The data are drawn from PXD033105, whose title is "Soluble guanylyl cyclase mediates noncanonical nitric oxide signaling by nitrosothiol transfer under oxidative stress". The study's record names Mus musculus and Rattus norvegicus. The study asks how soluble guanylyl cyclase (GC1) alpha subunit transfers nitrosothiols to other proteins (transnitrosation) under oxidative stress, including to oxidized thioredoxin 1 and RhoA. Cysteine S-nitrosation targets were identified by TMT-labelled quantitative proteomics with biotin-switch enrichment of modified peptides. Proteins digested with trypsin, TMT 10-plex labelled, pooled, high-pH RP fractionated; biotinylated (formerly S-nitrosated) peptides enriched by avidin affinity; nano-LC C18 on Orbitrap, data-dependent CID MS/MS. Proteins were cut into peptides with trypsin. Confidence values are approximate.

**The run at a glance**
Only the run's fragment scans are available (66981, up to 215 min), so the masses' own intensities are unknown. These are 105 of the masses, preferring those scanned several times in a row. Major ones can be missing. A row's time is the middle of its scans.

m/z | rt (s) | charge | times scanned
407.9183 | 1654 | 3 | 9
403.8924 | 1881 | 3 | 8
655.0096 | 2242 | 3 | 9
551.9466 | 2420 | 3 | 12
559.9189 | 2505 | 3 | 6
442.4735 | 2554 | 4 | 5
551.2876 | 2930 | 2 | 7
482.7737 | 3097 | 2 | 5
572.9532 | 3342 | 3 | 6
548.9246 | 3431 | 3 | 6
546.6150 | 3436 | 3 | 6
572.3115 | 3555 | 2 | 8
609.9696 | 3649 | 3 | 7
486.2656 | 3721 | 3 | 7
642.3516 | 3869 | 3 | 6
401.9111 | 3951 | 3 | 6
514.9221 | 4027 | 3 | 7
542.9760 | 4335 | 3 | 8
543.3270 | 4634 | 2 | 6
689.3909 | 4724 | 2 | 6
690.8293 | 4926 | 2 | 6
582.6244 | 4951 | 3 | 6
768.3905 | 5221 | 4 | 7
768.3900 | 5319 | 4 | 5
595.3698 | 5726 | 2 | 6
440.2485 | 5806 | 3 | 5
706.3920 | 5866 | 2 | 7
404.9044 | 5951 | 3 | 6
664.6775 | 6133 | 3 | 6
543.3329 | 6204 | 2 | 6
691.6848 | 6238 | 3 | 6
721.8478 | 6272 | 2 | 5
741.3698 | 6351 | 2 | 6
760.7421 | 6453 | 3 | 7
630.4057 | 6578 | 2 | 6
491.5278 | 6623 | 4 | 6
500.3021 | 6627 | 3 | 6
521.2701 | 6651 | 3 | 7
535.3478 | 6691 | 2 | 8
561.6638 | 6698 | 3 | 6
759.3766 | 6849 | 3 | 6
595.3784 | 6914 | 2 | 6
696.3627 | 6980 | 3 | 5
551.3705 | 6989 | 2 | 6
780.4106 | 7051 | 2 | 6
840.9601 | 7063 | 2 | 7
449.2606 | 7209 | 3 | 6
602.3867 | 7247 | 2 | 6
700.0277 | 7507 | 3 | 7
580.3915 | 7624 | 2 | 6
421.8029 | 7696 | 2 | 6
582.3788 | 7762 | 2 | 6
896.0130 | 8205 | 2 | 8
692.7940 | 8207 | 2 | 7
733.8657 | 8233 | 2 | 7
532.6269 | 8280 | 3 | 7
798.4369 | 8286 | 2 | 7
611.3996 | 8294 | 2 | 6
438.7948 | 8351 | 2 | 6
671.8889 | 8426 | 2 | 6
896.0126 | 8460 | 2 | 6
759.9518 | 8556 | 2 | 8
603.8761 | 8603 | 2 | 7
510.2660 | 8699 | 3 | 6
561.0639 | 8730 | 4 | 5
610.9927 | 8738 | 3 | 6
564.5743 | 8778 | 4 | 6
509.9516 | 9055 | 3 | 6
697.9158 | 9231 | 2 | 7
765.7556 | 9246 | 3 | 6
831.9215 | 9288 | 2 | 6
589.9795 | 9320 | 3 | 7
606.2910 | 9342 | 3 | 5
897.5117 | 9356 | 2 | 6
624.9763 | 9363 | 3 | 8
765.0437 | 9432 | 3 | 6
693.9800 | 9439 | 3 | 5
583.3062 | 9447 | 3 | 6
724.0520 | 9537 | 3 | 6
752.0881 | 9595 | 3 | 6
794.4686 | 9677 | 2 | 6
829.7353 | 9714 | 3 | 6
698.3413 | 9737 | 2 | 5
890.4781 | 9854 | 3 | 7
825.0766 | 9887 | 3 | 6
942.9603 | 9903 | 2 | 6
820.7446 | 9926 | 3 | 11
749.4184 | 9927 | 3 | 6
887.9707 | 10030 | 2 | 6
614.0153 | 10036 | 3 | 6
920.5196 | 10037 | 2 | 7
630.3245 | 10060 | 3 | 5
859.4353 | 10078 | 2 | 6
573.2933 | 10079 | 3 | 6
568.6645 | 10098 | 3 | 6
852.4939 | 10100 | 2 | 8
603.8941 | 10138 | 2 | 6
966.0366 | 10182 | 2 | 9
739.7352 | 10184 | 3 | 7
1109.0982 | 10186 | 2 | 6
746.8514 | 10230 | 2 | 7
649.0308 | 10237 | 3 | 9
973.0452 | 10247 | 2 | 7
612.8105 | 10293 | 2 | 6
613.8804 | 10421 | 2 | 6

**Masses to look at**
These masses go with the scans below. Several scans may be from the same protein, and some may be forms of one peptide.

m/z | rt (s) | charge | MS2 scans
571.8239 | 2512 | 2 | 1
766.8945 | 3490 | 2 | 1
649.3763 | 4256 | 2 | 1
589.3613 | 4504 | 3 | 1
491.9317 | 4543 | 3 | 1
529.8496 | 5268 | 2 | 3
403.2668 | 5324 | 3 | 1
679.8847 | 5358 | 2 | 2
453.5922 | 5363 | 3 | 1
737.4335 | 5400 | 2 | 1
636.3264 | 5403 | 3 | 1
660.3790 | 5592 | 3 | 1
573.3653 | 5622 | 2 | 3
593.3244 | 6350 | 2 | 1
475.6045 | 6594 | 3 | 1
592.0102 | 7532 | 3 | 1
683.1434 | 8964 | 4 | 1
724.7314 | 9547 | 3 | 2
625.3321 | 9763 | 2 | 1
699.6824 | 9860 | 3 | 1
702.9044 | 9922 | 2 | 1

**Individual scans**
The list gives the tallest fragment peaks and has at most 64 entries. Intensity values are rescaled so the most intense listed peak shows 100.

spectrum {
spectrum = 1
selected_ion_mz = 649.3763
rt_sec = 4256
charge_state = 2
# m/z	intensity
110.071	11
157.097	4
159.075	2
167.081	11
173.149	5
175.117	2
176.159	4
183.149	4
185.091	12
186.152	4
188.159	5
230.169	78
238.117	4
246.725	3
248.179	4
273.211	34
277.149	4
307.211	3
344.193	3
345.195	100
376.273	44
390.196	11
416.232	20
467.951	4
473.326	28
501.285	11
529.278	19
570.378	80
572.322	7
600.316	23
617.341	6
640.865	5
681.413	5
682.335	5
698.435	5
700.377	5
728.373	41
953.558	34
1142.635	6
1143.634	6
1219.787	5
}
Fragment matches: 376.27 = y1; 473.33 = y2; 570.38 = y3; 698.44 = y4; 953.56 = y7; 345.20 = b1; 529.28 = b3; 600.32 = b4; 728.37 = b5; 681.41 = y4-NH3; 501.29 = a3; 572.32 = a4; 700.38 = a5; 640.87 = precursor-NH3^2+; 157.10 = PS-CO internal; 159.08 = SA internal; 167.08 = PS-H2O internal; 185.09 = PS internal; 230.17 = cleaved tag
Top hit: [TMT6plex]-DPSAQPPK[TMT6plex] (firm)
Source protein: Zinc finger CCCH domain-containing protein 18 (Zc3h18, Q6TQE1, Rattus norvegicus)

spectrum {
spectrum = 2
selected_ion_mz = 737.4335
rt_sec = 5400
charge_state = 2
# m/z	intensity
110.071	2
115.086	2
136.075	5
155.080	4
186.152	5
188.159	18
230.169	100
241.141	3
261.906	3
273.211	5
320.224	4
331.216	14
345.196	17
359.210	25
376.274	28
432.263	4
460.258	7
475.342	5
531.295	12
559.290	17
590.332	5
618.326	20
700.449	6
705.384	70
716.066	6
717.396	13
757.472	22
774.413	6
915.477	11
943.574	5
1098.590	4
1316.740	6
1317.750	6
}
Fragment matches: 376.27 = y1; 475.34 = y2; 700.45 = y4; 757.47 = y5; 943.57 = y7; 359.21 = b1; 460.26 = b2; 531.30 = b3; 618.33 = b4; 717.40 = b5; 774.41 = b6; 1098.59 = b9; 331.22 = a1; 432.26 = a2; 590.33 = a4; 230.17 = cleaved tag
Top hit: [TMT6plex]-ETASVGPQVK[TMT6plex] (firm)
Source protein: Zinc finger CCCH domain-containing protein 18 (Zc3h18, Q6TQE1, Rattus norvegicus)

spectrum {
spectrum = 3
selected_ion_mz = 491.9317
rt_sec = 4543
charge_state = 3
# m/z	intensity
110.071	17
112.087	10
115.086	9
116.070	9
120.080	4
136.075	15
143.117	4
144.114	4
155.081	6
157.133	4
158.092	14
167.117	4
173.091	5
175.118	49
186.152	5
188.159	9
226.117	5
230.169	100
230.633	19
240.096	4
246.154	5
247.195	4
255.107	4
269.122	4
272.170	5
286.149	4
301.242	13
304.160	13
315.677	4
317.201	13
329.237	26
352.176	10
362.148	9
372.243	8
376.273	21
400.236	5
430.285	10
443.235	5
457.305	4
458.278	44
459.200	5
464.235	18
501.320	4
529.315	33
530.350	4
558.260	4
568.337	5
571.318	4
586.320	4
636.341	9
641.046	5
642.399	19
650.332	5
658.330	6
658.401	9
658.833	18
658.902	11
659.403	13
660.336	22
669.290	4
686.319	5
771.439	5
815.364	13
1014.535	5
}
Fragment matches: 175.12 = y1; 304.16 = y2; 230.63 = y3^2+; 352.18 = y5^2+; 329.24 = b1; 458.28 = b2; 529.32 = b3; 642.40 = b4; 771.44 = b5; 650.33 = b9^2+; 158.09 = y1-NH3; 286.15 = y2-H2O; 443.24 = y3-NH3; 558.26 = y4-NH3; 686.32 = y5-NH3; 815.36 = y6-NH3; 464.24 = y7-H2O^2+; 301.24 = a1; 430.29 = a2; 501.32 = a3; 112.09 = R-NH3 immonium; 230.17 = cleaved tag
Top hit: [TMT6plex]-VEALEQDRER (firm)
Source protein: TBC1 domain family member 2A (Tbc1d2, B5DFA1, Rattus norvegicus)

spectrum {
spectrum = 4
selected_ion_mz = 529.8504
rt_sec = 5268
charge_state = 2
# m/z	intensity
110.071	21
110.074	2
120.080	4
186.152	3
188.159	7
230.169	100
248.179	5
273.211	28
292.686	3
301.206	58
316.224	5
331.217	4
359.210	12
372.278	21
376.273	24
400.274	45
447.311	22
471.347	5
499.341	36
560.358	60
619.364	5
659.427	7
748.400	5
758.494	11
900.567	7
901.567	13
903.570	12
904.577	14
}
Fragment matches: nothing assigned
Top hit: not identified

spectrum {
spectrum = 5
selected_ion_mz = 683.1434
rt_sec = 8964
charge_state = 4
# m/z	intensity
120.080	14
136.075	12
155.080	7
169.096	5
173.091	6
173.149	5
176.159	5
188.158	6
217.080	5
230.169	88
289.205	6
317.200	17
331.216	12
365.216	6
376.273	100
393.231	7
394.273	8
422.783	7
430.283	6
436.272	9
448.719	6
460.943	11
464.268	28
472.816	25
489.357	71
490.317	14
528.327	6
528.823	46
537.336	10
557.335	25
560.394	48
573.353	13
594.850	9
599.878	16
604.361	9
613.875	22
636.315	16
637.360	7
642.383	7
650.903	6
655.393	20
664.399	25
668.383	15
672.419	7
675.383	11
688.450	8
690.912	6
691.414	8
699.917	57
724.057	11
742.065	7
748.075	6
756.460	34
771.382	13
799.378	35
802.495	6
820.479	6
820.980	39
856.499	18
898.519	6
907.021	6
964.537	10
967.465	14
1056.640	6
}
Fragment matches: 376.27 = y1; 489.36 = y2; 560.39 = y3; 688.45 = y4; 802.50 = y5; 331.22 = b1; 430.28 = b2; 394.27 = b3^2+; 422.78 = b4^2+; 1056.64 = b6; 528.82 = b6^2+; 557.34 = b7^2+; 613.88 = b8^2+; 664.40 = b9^2+; 699.92 = b10^2+; 756.46 = b11^2+; 820.98 = b12^2+; 856.50 = b13^2+; 907.02 = b14^2+; 964.54 = b15^2+; 655.39 = b9-H2O^2+; 690.91 = b10-H2O^2+; 155.08 = GP internal; 173.09 = TA internal; 217.08 = TD internal; 230.17 = cleaved tag; 691.41 = b10-H2O^2+ iso1
Top hit: [TMT6plex]-TVK[TMT6plex]GPDGLTALEATDNQAIK[TMT6plex] (firm)
Source protein: Myotrophin (Mtpn, P62775, Rattus norvegicus)

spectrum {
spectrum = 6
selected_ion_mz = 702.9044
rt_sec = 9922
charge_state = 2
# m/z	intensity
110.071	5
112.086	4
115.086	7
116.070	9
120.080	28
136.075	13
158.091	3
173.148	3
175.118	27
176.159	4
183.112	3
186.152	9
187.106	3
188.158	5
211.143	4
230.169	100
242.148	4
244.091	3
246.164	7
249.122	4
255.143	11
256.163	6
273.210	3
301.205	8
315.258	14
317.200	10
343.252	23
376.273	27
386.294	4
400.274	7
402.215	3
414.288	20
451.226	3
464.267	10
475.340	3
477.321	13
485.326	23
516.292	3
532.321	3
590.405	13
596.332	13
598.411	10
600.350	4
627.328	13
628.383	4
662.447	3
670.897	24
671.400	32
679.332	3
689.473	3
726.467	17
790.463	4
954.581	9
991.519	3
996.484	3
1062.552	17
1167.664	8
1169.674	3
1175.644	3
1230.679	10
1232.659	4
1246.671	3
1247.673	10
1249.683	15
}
Fragment matches: 175.12 = y1; 451.23 = y3; 679.33 = y5; 991.52 = y8; 1062.55 = y9; 343.25 = b1; 414.29 = b2; 485.33 = b3; 598.41 = b4; 726.47 = b5; 954.58 = b7; 1230.68 = b9; 158.09 = y1-NH3; 315.26 = a1; 386.29 = a2; 256.16 = AAL internal; 112.09 = R-NH3 immonium; 120.08 = F immonium; 230.17 = cleaved tag
Top hit: [TMT6plex]-LAALQVEFER (fair); or [TMT6plex]-IAALQVEFER (speculative)
Source protein: Peroxisomal targeting signal 1 receptor (Pex5, Q2M2R8, Rattus norvegicus)

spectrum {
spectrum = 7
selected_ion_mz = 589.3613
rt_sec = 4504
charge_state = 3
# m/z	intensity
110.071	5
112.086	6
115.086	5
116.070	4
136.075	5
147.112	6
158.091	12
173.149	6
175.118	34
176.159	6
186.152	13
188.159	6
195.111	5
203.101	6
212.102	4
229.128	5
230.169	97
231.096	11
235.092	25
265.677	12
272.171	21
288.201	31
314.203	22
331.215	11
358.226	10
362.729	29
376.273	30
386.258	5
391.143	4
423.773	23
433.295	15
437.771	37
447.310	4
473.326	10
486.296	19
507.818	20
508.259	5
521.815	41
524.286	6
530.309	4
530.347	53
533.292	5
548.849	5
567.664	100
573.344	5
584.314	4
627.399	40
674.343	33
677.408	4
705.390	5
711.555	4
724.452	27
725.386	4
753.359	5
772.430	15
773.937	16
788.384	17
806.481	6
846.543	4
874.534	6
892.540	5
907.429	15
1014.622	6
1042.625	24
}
Fragment matches: 376.27 = y1; 433.30 = y2; 530.35 = y3; 265.68 = y3^2+; 627.40 = y4; 314.20 = y4^2+; 724.45 = y5; 362.73 = y5^2+; 892.54 = y7; 331.22 = b1; 874.53 = b4; 437.77 = b4^2+; 486.30 = b5^2+; 1042.63 = b6; 521.82 = b6^2+; 846.54 = a4; 1014.62 = a6; 230.17 = cleaved tag
Top hit: [TMT6plex]-TK[TMT6plex]GEPAPPPGK[TMT6plex] (firm)
Source protein: Zinc finger CCCH domain-containing protein 18 (Zc3h18, Q6TQE1, Rattus norvegicus)

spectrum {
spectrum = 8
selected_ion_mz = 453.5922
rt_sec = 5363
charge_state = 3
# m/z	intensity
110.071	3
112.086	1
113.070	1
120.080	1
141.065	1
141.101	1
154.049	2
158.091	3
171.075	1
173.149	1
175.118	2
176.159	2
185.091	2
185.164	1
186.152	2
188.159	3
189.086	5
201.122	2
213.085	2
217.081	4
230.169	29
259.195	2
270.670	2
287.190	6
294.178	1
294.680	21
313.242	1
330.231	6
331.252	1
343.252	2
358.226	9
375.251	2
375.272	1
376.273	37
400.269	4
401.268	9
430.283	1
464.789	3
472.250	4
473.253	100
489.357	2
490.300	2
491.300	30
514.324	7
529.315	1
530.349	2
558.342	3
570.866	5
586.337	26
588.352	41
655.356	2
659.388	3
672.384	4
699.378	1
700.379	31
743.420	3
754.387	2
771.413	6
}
Fragment matches: 376.27 = y1; 491.30 = y2; 588.35 = y3; 294.68 = y3^2+; 659.39 = y4; 287.19 = b1; 358.23 = b2; 473.25 = b3; 586.34 = b4; 700.38 = b5; 771.41 = b6; 754.39 = b6-NH3; 259.20 = a1; 330.23 = a2; 558.34 = a4; 672.38 = a5; 743.42 = a6; 185.09 = PD-CO internal; 213.09 = PD internal; 230.17 = cleaved tag
Top hit: [TMT6plex]-GADINAPDK[TMT6plex] (firm)
Source protein: Myotrophin (Mtpn, P62775, Rattus norvegicus)

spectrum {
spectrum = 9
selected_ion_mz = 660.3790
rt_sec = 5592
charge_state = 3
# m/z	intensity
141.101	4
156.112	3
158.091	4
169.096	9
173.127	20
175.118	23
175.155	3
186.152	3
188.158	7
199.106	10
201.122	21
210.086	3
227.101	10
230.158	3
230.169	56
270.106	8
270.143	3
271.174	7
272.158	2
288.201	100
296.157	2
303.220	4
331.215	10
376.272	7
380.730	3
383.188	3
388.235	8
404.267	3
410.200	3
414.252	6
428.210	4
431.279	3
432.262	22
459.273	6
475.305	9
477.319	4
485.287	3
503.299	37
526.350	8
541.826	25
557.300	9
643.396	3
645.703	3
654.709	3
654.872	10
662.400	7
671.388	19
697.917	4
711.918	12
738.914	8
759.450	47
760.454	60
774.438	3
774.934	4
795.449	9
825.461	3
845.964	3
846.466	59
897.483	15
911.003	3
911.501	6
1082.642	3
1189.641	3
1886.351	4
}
Fragment matches: 175.12 = y1; 288.20 = y2; 557.30 = y5; 1082.64 = y8; 541.83 = y8^2+; 654.87 = y10^2+; 738.91 = y12^2+; 774.44 = y13^2+; 331.22 = b1; 432.26 = b2; 503.30 = b3; 671.39 = b5; 897.48 = b7; 711.92 = b10^2+; 846.47 = b13^2+; 158.09 = y1-NH3; 271.17 = y2-NH3; 414.25 = b2-H2O; 485.29 = b3-H2O; 303.22 = a1; 404.27 = a2; 475.31 = a3; 643.40 = a5; 141.10 = AP-CO internal; 169.10 = AP internal; 199.11 = PE-CO internal; 227.10 = PE internal; 270.11 = PGD internal; 270.14 = TAP internal; 383.19 = PGDL internal; 526.35 = PAK[TMT6plex] internal; 795.45 = PAK[TMT6plex]PGD internal; 230.17 = cleaved tag; 774.93 = y13^2+ iso1
Top hit: [TMT6plex]-TTAPAPEPAK[TMT6plex]PGDLR (firm)
Source protein: Zinc finger CCCH domain-containing protein 18 (Zc3h18, Q6TQE1, Rattus norvegicus)

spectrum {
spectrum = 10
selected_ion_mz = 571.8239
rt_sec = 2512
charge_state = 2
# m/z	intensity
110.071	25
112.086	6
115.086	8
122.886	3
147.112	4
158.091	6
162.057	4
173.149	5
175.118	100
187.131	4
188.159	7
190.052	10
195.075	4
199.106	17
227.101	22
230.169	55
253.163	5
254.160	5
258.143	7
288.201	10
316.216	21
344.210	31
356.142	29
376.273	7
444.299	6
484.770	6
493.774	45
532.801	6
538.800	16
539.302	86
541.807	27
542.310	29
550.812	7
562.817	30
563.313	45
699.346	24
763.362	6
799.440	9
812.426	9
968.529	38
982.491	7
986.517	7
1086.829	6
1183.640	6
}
Fragment matches: nothing assigned
Top hit: not identified

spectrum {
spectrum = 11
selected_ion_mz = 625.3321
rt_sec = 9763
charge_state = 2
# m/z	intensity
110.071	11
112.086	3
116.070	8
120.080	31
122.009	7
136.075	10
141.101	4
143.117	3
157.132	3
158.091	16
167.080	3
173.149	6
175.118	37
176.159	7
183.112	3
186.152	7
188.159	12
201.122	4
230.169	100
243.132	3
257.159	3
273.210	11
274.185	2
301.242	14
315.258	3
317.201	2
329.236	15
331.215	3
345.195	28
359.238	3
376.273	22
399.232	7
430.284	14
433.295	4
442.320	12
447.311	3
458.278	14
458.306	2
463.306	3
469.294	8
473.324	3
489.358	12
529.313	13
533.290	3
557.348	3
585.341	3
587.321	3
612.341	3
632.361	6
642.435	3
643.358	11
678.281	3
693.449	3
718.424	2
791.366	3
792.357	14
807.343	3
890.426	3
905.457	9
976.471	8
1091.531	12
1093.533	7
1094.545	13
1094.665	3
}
Fragment matches: 175.12 = y1; 274.19 = y2; 458.31 = y4; 905.46 = y8; 345.20 = b1; 458.28 = b2; 529.31 = b3; 643.36 = b4; 792.36 = b5; 976.47 = b7; 158.09 = y1-NH3; 257.16 = y2-NH3; 317.20 = a1; 430.28 = a2; 112.09 = R-NH3 immonium; 230.17 = cleaved tag
Top hit: [TMT6plex]-DIANC[Methylthio]LAVR (firm)
Source protein: Sorting nexin-16 (Snx16, P57769, Rattus norvegicus)

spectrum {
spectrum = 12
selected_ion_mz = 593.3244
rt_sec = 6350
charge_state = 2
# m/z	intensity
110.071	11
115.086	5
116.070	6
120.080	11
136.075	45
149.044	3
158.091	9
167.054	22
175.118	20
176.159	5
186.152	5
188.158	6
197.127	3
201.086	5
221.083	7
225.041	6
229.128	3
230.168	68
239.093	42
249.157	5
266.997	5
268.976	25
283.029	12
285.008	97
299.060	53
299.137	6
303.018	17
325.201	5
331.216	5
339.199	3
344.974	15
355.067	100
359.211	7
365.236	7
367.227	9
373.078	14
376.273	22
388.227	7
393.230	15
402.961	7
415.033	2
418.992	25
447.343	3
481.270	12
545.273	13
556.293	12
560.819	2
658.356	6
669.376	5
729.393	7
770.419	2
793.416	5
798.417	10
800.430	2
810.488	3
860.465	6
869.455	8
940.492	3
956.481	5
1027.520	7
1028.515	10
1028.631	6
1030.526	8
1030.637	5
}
Fragment matches: 175.12 = y1; 388.23 = y4; 793.42 = y7; 393.23 = b1; 556.29 = b2; 669.38 = b3; 798.42 = b4; 869.46 = b5; 940.49 = b6; 158.09 = y1-NH3; 229.13 = y2-NH3; 365.24 = a1; 770.42 = a4; 136.08 = Y immonium; 230.17 = cleaved tag
Top hit: [TMT6plex]-YYIEAAAR (firm)
Source protein: UPF0711 protein C18orf21 homolog (Q4V7D8, Rattus norvegicus)

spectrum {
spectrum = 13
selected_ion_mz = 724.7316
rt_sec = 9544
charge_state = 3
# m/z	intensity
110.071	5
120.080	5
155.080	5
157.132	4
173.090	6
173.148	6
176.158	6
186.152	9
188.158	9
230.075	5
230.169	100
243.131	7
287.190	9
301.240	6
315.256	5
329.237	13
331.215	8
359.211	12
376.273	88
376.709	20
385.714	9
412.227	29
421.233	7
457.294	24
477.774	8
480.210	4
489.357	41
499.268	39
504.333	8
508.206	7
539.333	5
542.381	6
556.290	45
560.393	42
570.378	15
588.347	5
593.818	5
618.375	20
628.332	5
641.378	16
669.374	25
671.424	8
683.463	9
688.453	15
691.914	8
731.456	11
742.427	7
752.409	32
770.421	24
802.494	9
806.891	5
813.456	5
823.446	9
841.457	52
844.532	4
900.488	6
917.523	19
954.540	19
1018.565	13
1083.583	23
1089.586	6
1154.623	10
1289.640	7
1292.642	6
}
Against scan 5, this peptide measures about 557.37 Da lighter. Recurring here: scan 5's y1, y2, y3, y4 and y5. Shifted by that mass: scan 5's b6 to 499.27 (b3 here).
Fragment matches: 376.27 = y1; 489.36 = y2; 560.39 = y3; 688.45 = y4; 802.49 = y5; 917.52 = y6; 1018.57 = y7; 752.41 = y12^2+; 287.19 = b1; 499.27 = b3; 556.29 = b4; 669.37 = b5; 770.42 = b6; 841.46 = b7; 954.54 = b8; 1083.58 = b9; 1154.62 = b10; 542.38 = y3-H2O; 671.42 = y4-NH3; 900.49 = y6-NH3; 823.45 = b7-H2O; 641.38 = a5; 742.43 = a6; 155.08 = TA-H2O internal; 173.09 = TA internal; 230.08 = DN internal; 243.13 = LE internal; 230.17 = cleaved tag
Top hit: [TMT6plex]-GPDGLTALEATDNQAIK[TMT6plex] (firm)
Source protein: Myotrophin (Mtpn, P62775, Rattus norvegicus)

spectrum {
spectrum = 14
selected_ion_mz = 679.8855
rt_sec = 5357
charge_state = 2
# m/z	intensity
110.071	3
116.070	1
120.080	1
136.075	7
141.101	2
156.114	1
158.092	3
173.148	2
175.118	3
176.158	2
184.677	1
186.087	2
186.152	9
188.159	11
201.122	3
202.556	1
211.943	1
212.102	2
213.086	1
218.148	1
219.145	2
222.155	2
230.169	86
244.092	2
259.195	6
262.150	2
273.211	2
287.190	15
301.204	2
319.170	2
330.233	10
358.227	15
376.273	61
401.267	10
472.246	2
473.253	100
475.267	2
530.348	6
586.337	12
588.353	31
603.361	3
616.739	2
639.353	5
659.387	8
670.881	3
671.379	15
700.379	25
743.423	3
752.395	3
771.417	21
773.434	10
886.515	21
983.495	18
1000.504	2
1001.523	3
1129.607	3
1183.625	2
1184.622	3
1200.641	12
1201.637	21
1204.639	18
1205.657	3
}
Same neutral mass as scan 8, in a different charge state and at about the same time. The peaks in common include scan 8's b2, b3, b4, b5, b6, y1, y3 and y4.
Fragment matches: 376.27 = y1; 588.35 = y3; 659.39 = y4; 773.43 = y5; 886.52 = y6; 287.19 = b1; 358.23 = b2; 473.25 = b3; 586.34 = b4; 700.38 = b5; 771.42 = b6; 983.50 = b8; 259.20 = a1; 330.23 = a2; 743.42 = a6; 670.88 = precursor-H2O^2+; 158.09 = NA-CO internal; 186.09 = NA internal; 213.09 = PD internal; 230.17 = cleaved tag
Top hit: [TMT6plex]-GADINAPDK[TMT6plex] (firm)
Source protein: Myotrophin (Mtpn, P62775, Rattus norvegicus)

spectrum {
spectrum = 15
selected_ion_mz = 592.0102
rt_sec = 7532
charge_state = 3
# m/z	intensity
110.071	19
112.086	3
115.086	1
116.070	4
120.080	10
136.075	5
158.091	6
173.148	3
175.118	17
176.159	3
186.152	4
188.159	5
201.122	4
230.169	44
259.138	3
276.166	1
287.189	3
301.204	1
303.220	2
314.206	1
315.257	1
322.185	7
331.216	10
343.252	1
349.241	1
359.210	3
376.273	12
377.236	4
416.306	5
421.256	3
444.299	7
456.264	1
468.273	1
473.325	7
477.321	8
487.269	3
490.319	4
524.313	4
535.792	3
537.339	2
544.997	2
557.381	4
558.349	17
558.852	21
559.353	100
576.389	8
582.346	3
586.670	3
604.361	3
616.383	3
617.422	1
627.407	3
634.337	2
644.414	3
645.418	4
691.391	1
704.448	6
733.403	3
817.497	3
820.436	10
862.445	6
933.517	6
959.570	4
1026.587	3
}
Fragment matches: 376.27 = y1; 477.32 = y2; 576.39 = y3; 704.45 = y4; 421.26 = y5^2+; 377.24 = b1; 490.32 = b2; 604.36 = b3; 691.39 = b4; 820.44 = b5; 933.52 = b6; 535.79 = b7^2+; 634.34 = y9-NH3^2+; 349.24 = a1; 110.07 = H immonium; 120.08 = F immonium; 230.17 = cleaved tag
Top hit: [TMT6plex]-FLNSEIHQVTK[TMT6plex] (firm)
Source protein: TBC1 domain family member 2A (Tbc1d2, B5DFA1, Rattus norvegicus)

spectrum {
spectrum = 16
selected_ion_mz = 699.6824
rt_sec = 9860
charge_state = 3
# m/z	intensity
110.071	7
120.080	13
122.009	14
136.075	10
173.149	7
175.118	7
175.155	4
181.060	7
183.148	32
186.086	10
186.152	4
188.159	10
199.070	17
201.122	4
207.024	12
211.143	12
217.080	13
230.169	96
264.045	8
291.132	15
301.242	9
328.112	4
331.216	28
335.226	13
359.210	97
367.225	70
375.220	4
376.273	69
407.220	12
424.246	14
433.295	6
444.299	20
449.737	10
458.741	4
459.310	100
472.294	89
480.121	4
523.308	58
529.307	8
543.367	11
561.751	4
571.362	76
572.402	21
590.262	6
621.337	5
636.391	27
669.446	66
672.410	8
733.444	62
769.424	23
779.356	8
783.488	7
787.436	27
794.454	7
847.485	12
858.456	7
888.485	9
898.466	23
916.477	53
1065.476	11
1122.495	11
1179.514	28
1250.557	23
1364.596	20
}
Fragment matches: 376.27 = y1; 523.31 = y2; 636.39 = y3; 733.44 = y4; 367.23 = y4^2+; 847.49 = y5; 424.25 = y5^2+; 359.21 = b1; 472.29 = b2; 571.36 = b3; 787.44 = b5; 916.48 = b6; 1065.48 = b7; 1122.50 = b8; 1179.51 = b9; 1250.56 = b10; 1364.60 = b11; 459.31 = y2-CH4SO; 669.45 = y4-CH4SO; 335.23 = y4-CH4SO^2+; 783.49 = y5-CH4SO; 769.42 = b5-H2O; 898.47 = b6-H2O; 331.22 = a1; 444.30 = a2; 543.37 = a3; 888.49 = a6; 183.15 = PL-CO internal; 186.09 = AN internal; 199.07 = ES-H2O internal; 207.02 = C[Methylthio]G internal; 211.14 = PL internal; 217.08 = ES internal; 264.05 = C[Methylthio]GG internal; 230.17 = cleaved tag
Top hit: [TMT6plex]-ELVESEC[Methylthio]GGANPLM[Oxidation]K[TMT6plex] (firm)
Source protein: Peroxisomal targeting signal 1 receptor (Pex5, Q2M2R8, Rattus norvegicus)

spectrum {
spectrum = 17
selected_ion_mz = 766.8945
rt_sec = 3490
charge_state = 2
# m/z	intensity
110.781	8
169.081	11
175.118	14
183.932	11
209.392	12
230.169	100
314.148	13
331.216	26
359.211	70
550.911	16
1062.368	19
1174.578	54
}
Fragment matches: nothing assigned
Top hit: no confident match

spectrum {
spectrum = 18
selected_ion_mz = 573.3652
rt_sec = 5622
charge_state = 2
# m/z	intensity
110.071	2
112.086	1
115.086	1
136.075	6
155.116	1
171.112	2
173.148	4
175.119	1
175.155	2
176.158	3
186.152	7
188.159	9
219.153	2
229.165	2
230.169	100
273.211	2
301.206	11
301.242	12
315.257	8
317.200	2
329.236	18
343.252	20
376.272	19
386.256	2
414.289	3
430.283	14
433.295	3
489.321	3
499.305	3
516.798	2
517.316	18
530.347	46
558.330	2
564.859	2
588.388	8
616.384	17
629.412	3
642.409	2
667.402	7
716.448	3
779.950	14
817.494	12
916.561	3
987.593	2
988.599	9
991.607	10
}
Fragment matches: 376.27 = y1; 433.30 = y2; 530.35 = y3; 629.41 = y4; 716.45 = y5; 817.49 = y6; 329.24 = b1; 430.28 = b2; 517.32 = b3; 616.38 = b4; 499.31 = b3-H2O; 301.24 = a1; 489.32 = a3; 588.39 = a4; 230.17 = cleaved tag
Top hit: [TMT6plex]-VTSVPGK[TMT6plex] (firm)
Source protein: Zinc finger CCCH domain-containing protein 18 (Zc3h18, Q6TQE1, Rattus norvegicus)

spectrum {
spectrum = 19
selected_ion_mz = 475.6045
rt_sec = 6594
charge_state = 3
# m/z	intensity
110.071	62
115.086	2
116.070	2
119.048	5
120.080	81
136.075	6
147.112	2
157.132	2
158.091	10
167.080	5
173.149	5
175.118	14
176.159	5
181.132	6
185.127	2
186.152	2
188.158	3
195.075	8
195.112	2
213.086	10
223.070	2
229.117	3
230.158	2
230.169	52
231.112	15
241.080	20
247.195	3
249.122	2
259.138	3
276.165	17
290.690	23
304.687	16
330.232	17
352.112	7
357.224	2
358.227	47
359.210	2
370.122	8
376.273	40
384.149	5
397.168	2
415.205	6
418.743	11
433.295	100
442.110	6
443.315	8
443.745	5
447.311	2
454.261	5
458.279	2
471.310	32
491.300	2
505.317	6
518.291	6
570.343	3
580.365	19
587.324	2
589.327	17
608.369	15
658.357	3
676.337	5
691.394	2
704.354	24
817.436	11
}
Fragment matches: 175.12 = y1; 276.17 = y2; 518.29 = y4; 589.33 = y5; 704.35 = y6; 817.44 = y7; 358.23 = b1; 471.31 = b2; 608.37 = b3; 304.69 = b3^2+; 418.74 = b5^2+; 454.26 = b6^2+; 158.09 = y1-NH3; 259.14 = y2-NH3; 330.23 = a1; 443.32 = a2; 110.07 = H immonium; 230.17 = cleaved tag
Top hit: [TMT6plex]-QLHIDALETR (firm)
Source protein: Sorting nexin-16 (Snx16, P57769, Rattus norvegicus)

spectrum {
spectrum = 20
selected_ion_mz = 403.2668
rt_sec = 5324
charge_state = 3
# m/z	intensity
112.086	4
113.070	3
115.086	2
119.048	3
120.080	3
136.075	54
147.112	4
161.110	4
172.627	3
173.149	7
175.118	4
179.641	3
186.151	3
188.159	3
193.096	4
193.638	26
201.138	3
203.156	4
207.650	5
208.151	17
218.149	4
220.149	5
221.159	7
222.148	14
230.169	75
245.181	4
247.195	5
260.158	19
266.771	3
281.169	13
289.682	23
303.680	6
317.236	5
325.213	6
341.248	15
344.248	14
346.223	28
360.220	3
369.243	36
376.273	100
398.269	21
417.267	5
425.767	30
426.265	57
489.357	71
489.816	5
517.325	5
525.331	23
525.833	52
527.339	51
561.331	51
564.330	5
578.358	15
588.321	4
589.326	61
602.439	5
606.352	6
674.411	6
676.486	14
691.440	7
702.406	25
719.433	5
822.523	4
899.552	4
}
Fragment matches: nothing assigned
Top hit: no reliable match

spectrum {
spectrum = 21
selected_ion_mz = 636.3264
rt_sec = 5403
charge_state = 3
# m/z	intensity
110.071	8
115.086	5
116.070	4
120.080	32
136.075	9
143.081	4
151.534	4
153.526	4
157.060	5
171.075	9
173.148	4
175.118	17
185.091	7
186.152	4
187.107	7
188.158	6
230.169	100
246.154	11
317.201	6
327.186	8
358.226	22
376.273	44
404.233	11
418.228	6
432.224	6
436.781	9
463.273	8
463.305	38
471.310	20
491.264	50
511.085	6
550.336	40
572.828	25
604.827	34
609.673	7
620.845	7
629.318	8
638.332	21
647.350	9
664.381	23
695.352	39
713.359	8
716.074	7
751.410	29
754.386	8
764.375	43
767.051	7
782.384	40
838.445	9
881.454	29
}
Fragment matches: 376.27 = y1; 463.31 = y2; 550.34 = y3; 664.38 = y4; 751.41 = y5; 838.45 = y6; 317.20 = b1; 404.23 = b2; 491.26 = b3; 638.33 = b4; 695.35 = b5; 782.38 = b6; 881.45 = b7; 647.35 = y4-NH3; 764.38 = b6-H2O; 463.27 = a3; 754.39 = a6; 187.11 = SV internal; 120.08 = F immonium; 230.17 = cleaved tag
Top hit: [TMT6plex]-SSSFGSVSTSSNSSK[TMT6plex] (firm)
Source protein: Sorting nexin-16 (Snx16, P57769, Rattus norvegicus)

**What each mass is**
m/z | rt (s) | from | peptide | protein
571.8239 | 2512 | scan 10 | no label | -
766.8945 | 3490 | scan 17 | no label | -
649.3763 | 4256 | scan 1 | [TMT6plex]-DPSAQPPK[TMT6plex] | Zc3h18
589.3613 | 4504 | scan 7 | [TMT6plex]-TK[TMT6plex]GEPAPPPGK[TMT6plex] | Zc3h18
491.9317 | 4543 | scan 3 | [TMT6plex]-VEALEQDRER | Tbc1d2
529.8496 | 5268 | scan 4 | no label | -
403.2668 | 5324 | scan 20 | no label | -
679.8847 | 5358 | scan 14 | [TMT6plex]-GADINAPDK[TMT6plex] | Mtpn
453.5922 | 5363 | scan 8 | [TMT6plex]-GADINAPDK[TMT6plex] | Mtpn
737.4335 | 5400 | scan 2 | [TMT6plex]-ETASVGPQVK[TMT6plex] | Zc3h18
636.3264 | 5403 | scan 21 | [TMT6plex]-SSSFGSVSTSSNSSK[TMT6plex] | Snx16
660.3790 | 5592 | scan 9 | [TMT6plex]-TTAPAPEPAK[TMT6plex]PGDLR | Zc3h18
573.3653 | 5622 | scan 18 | [TMT6plex]-VTSVPGK[TMT6plex] | Zc3h18
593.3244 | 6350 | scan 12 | [TMT6plex]-YYIEAAAR | UPF0711 protein C18orf21 homolog (Q4V7D8)
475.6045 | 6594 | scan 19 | [TMT6plex]-QLHIDALETR | Snx16
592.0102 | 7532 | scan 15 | [TMT6plex]-FLNSEIHQVTK[TMT6plex] | Tbc1d2
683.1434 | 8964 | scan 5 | [TMT6plex]-TVK[TMT6plex]GPDGLTALEATDNQAIK[TMT6plex] | Mtpn
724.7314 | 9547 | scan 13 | [TMT6plex]-GPDGLTALEATDNQAIK[TMT6plex] | Mtpn
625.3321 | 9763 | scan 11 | [TMT6plex]-DIANC[Methylthio]LAVR | Snx16
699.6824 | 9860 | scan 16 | [TMT6plex]-ELVESEC[Methylthio]GGANPLM[Oxidation]K[TMT6plex] | Pex5
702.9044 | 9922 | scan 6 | [TMT6plex]-LAALQVEFER (I or L uncertain) | Pex5

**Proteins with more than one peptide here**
- Scans 1, 2, 7, 9 and 18: 5 peptides of Zinc finger CCCH domain-containing protein 18 (Zc3h18, Q6TQE1, Rattus norvegicus). These scans cover residues 496-505, 616-626, 647-661, 768-775 and 896-902 of its 947 residues.
- Scans 3 and 15: 2 peptides of TBC1 domain family member 2A (Tbc1d2, B5DFA1, Rattus norvegicus). These scans cover residues 378-387 and 467-477 of its 924 residues.
- Scans 5, 8, 13 and 14: 3 peptides of Myotrophin (Mtpn, P62775, Rattus norvegicus). These scans cover residues 58-66 and 95-114 of its 118 residues.
- Scans 6 and 16: 2 peptides of Peroxisomal targeting signal 1 receptor (Pex5, Q2M2R8, Rattus norvegicus). These scans cover residues 5-19 and 268-277 of its 640 residues.
- Scans 11, 19 and 21: 3 peptides of Sorting nexin-16 (Snx16, P57769, Rattus norvegicus). These scans cover residues 27-41, 200-208 and 262-271 of its 344 residues.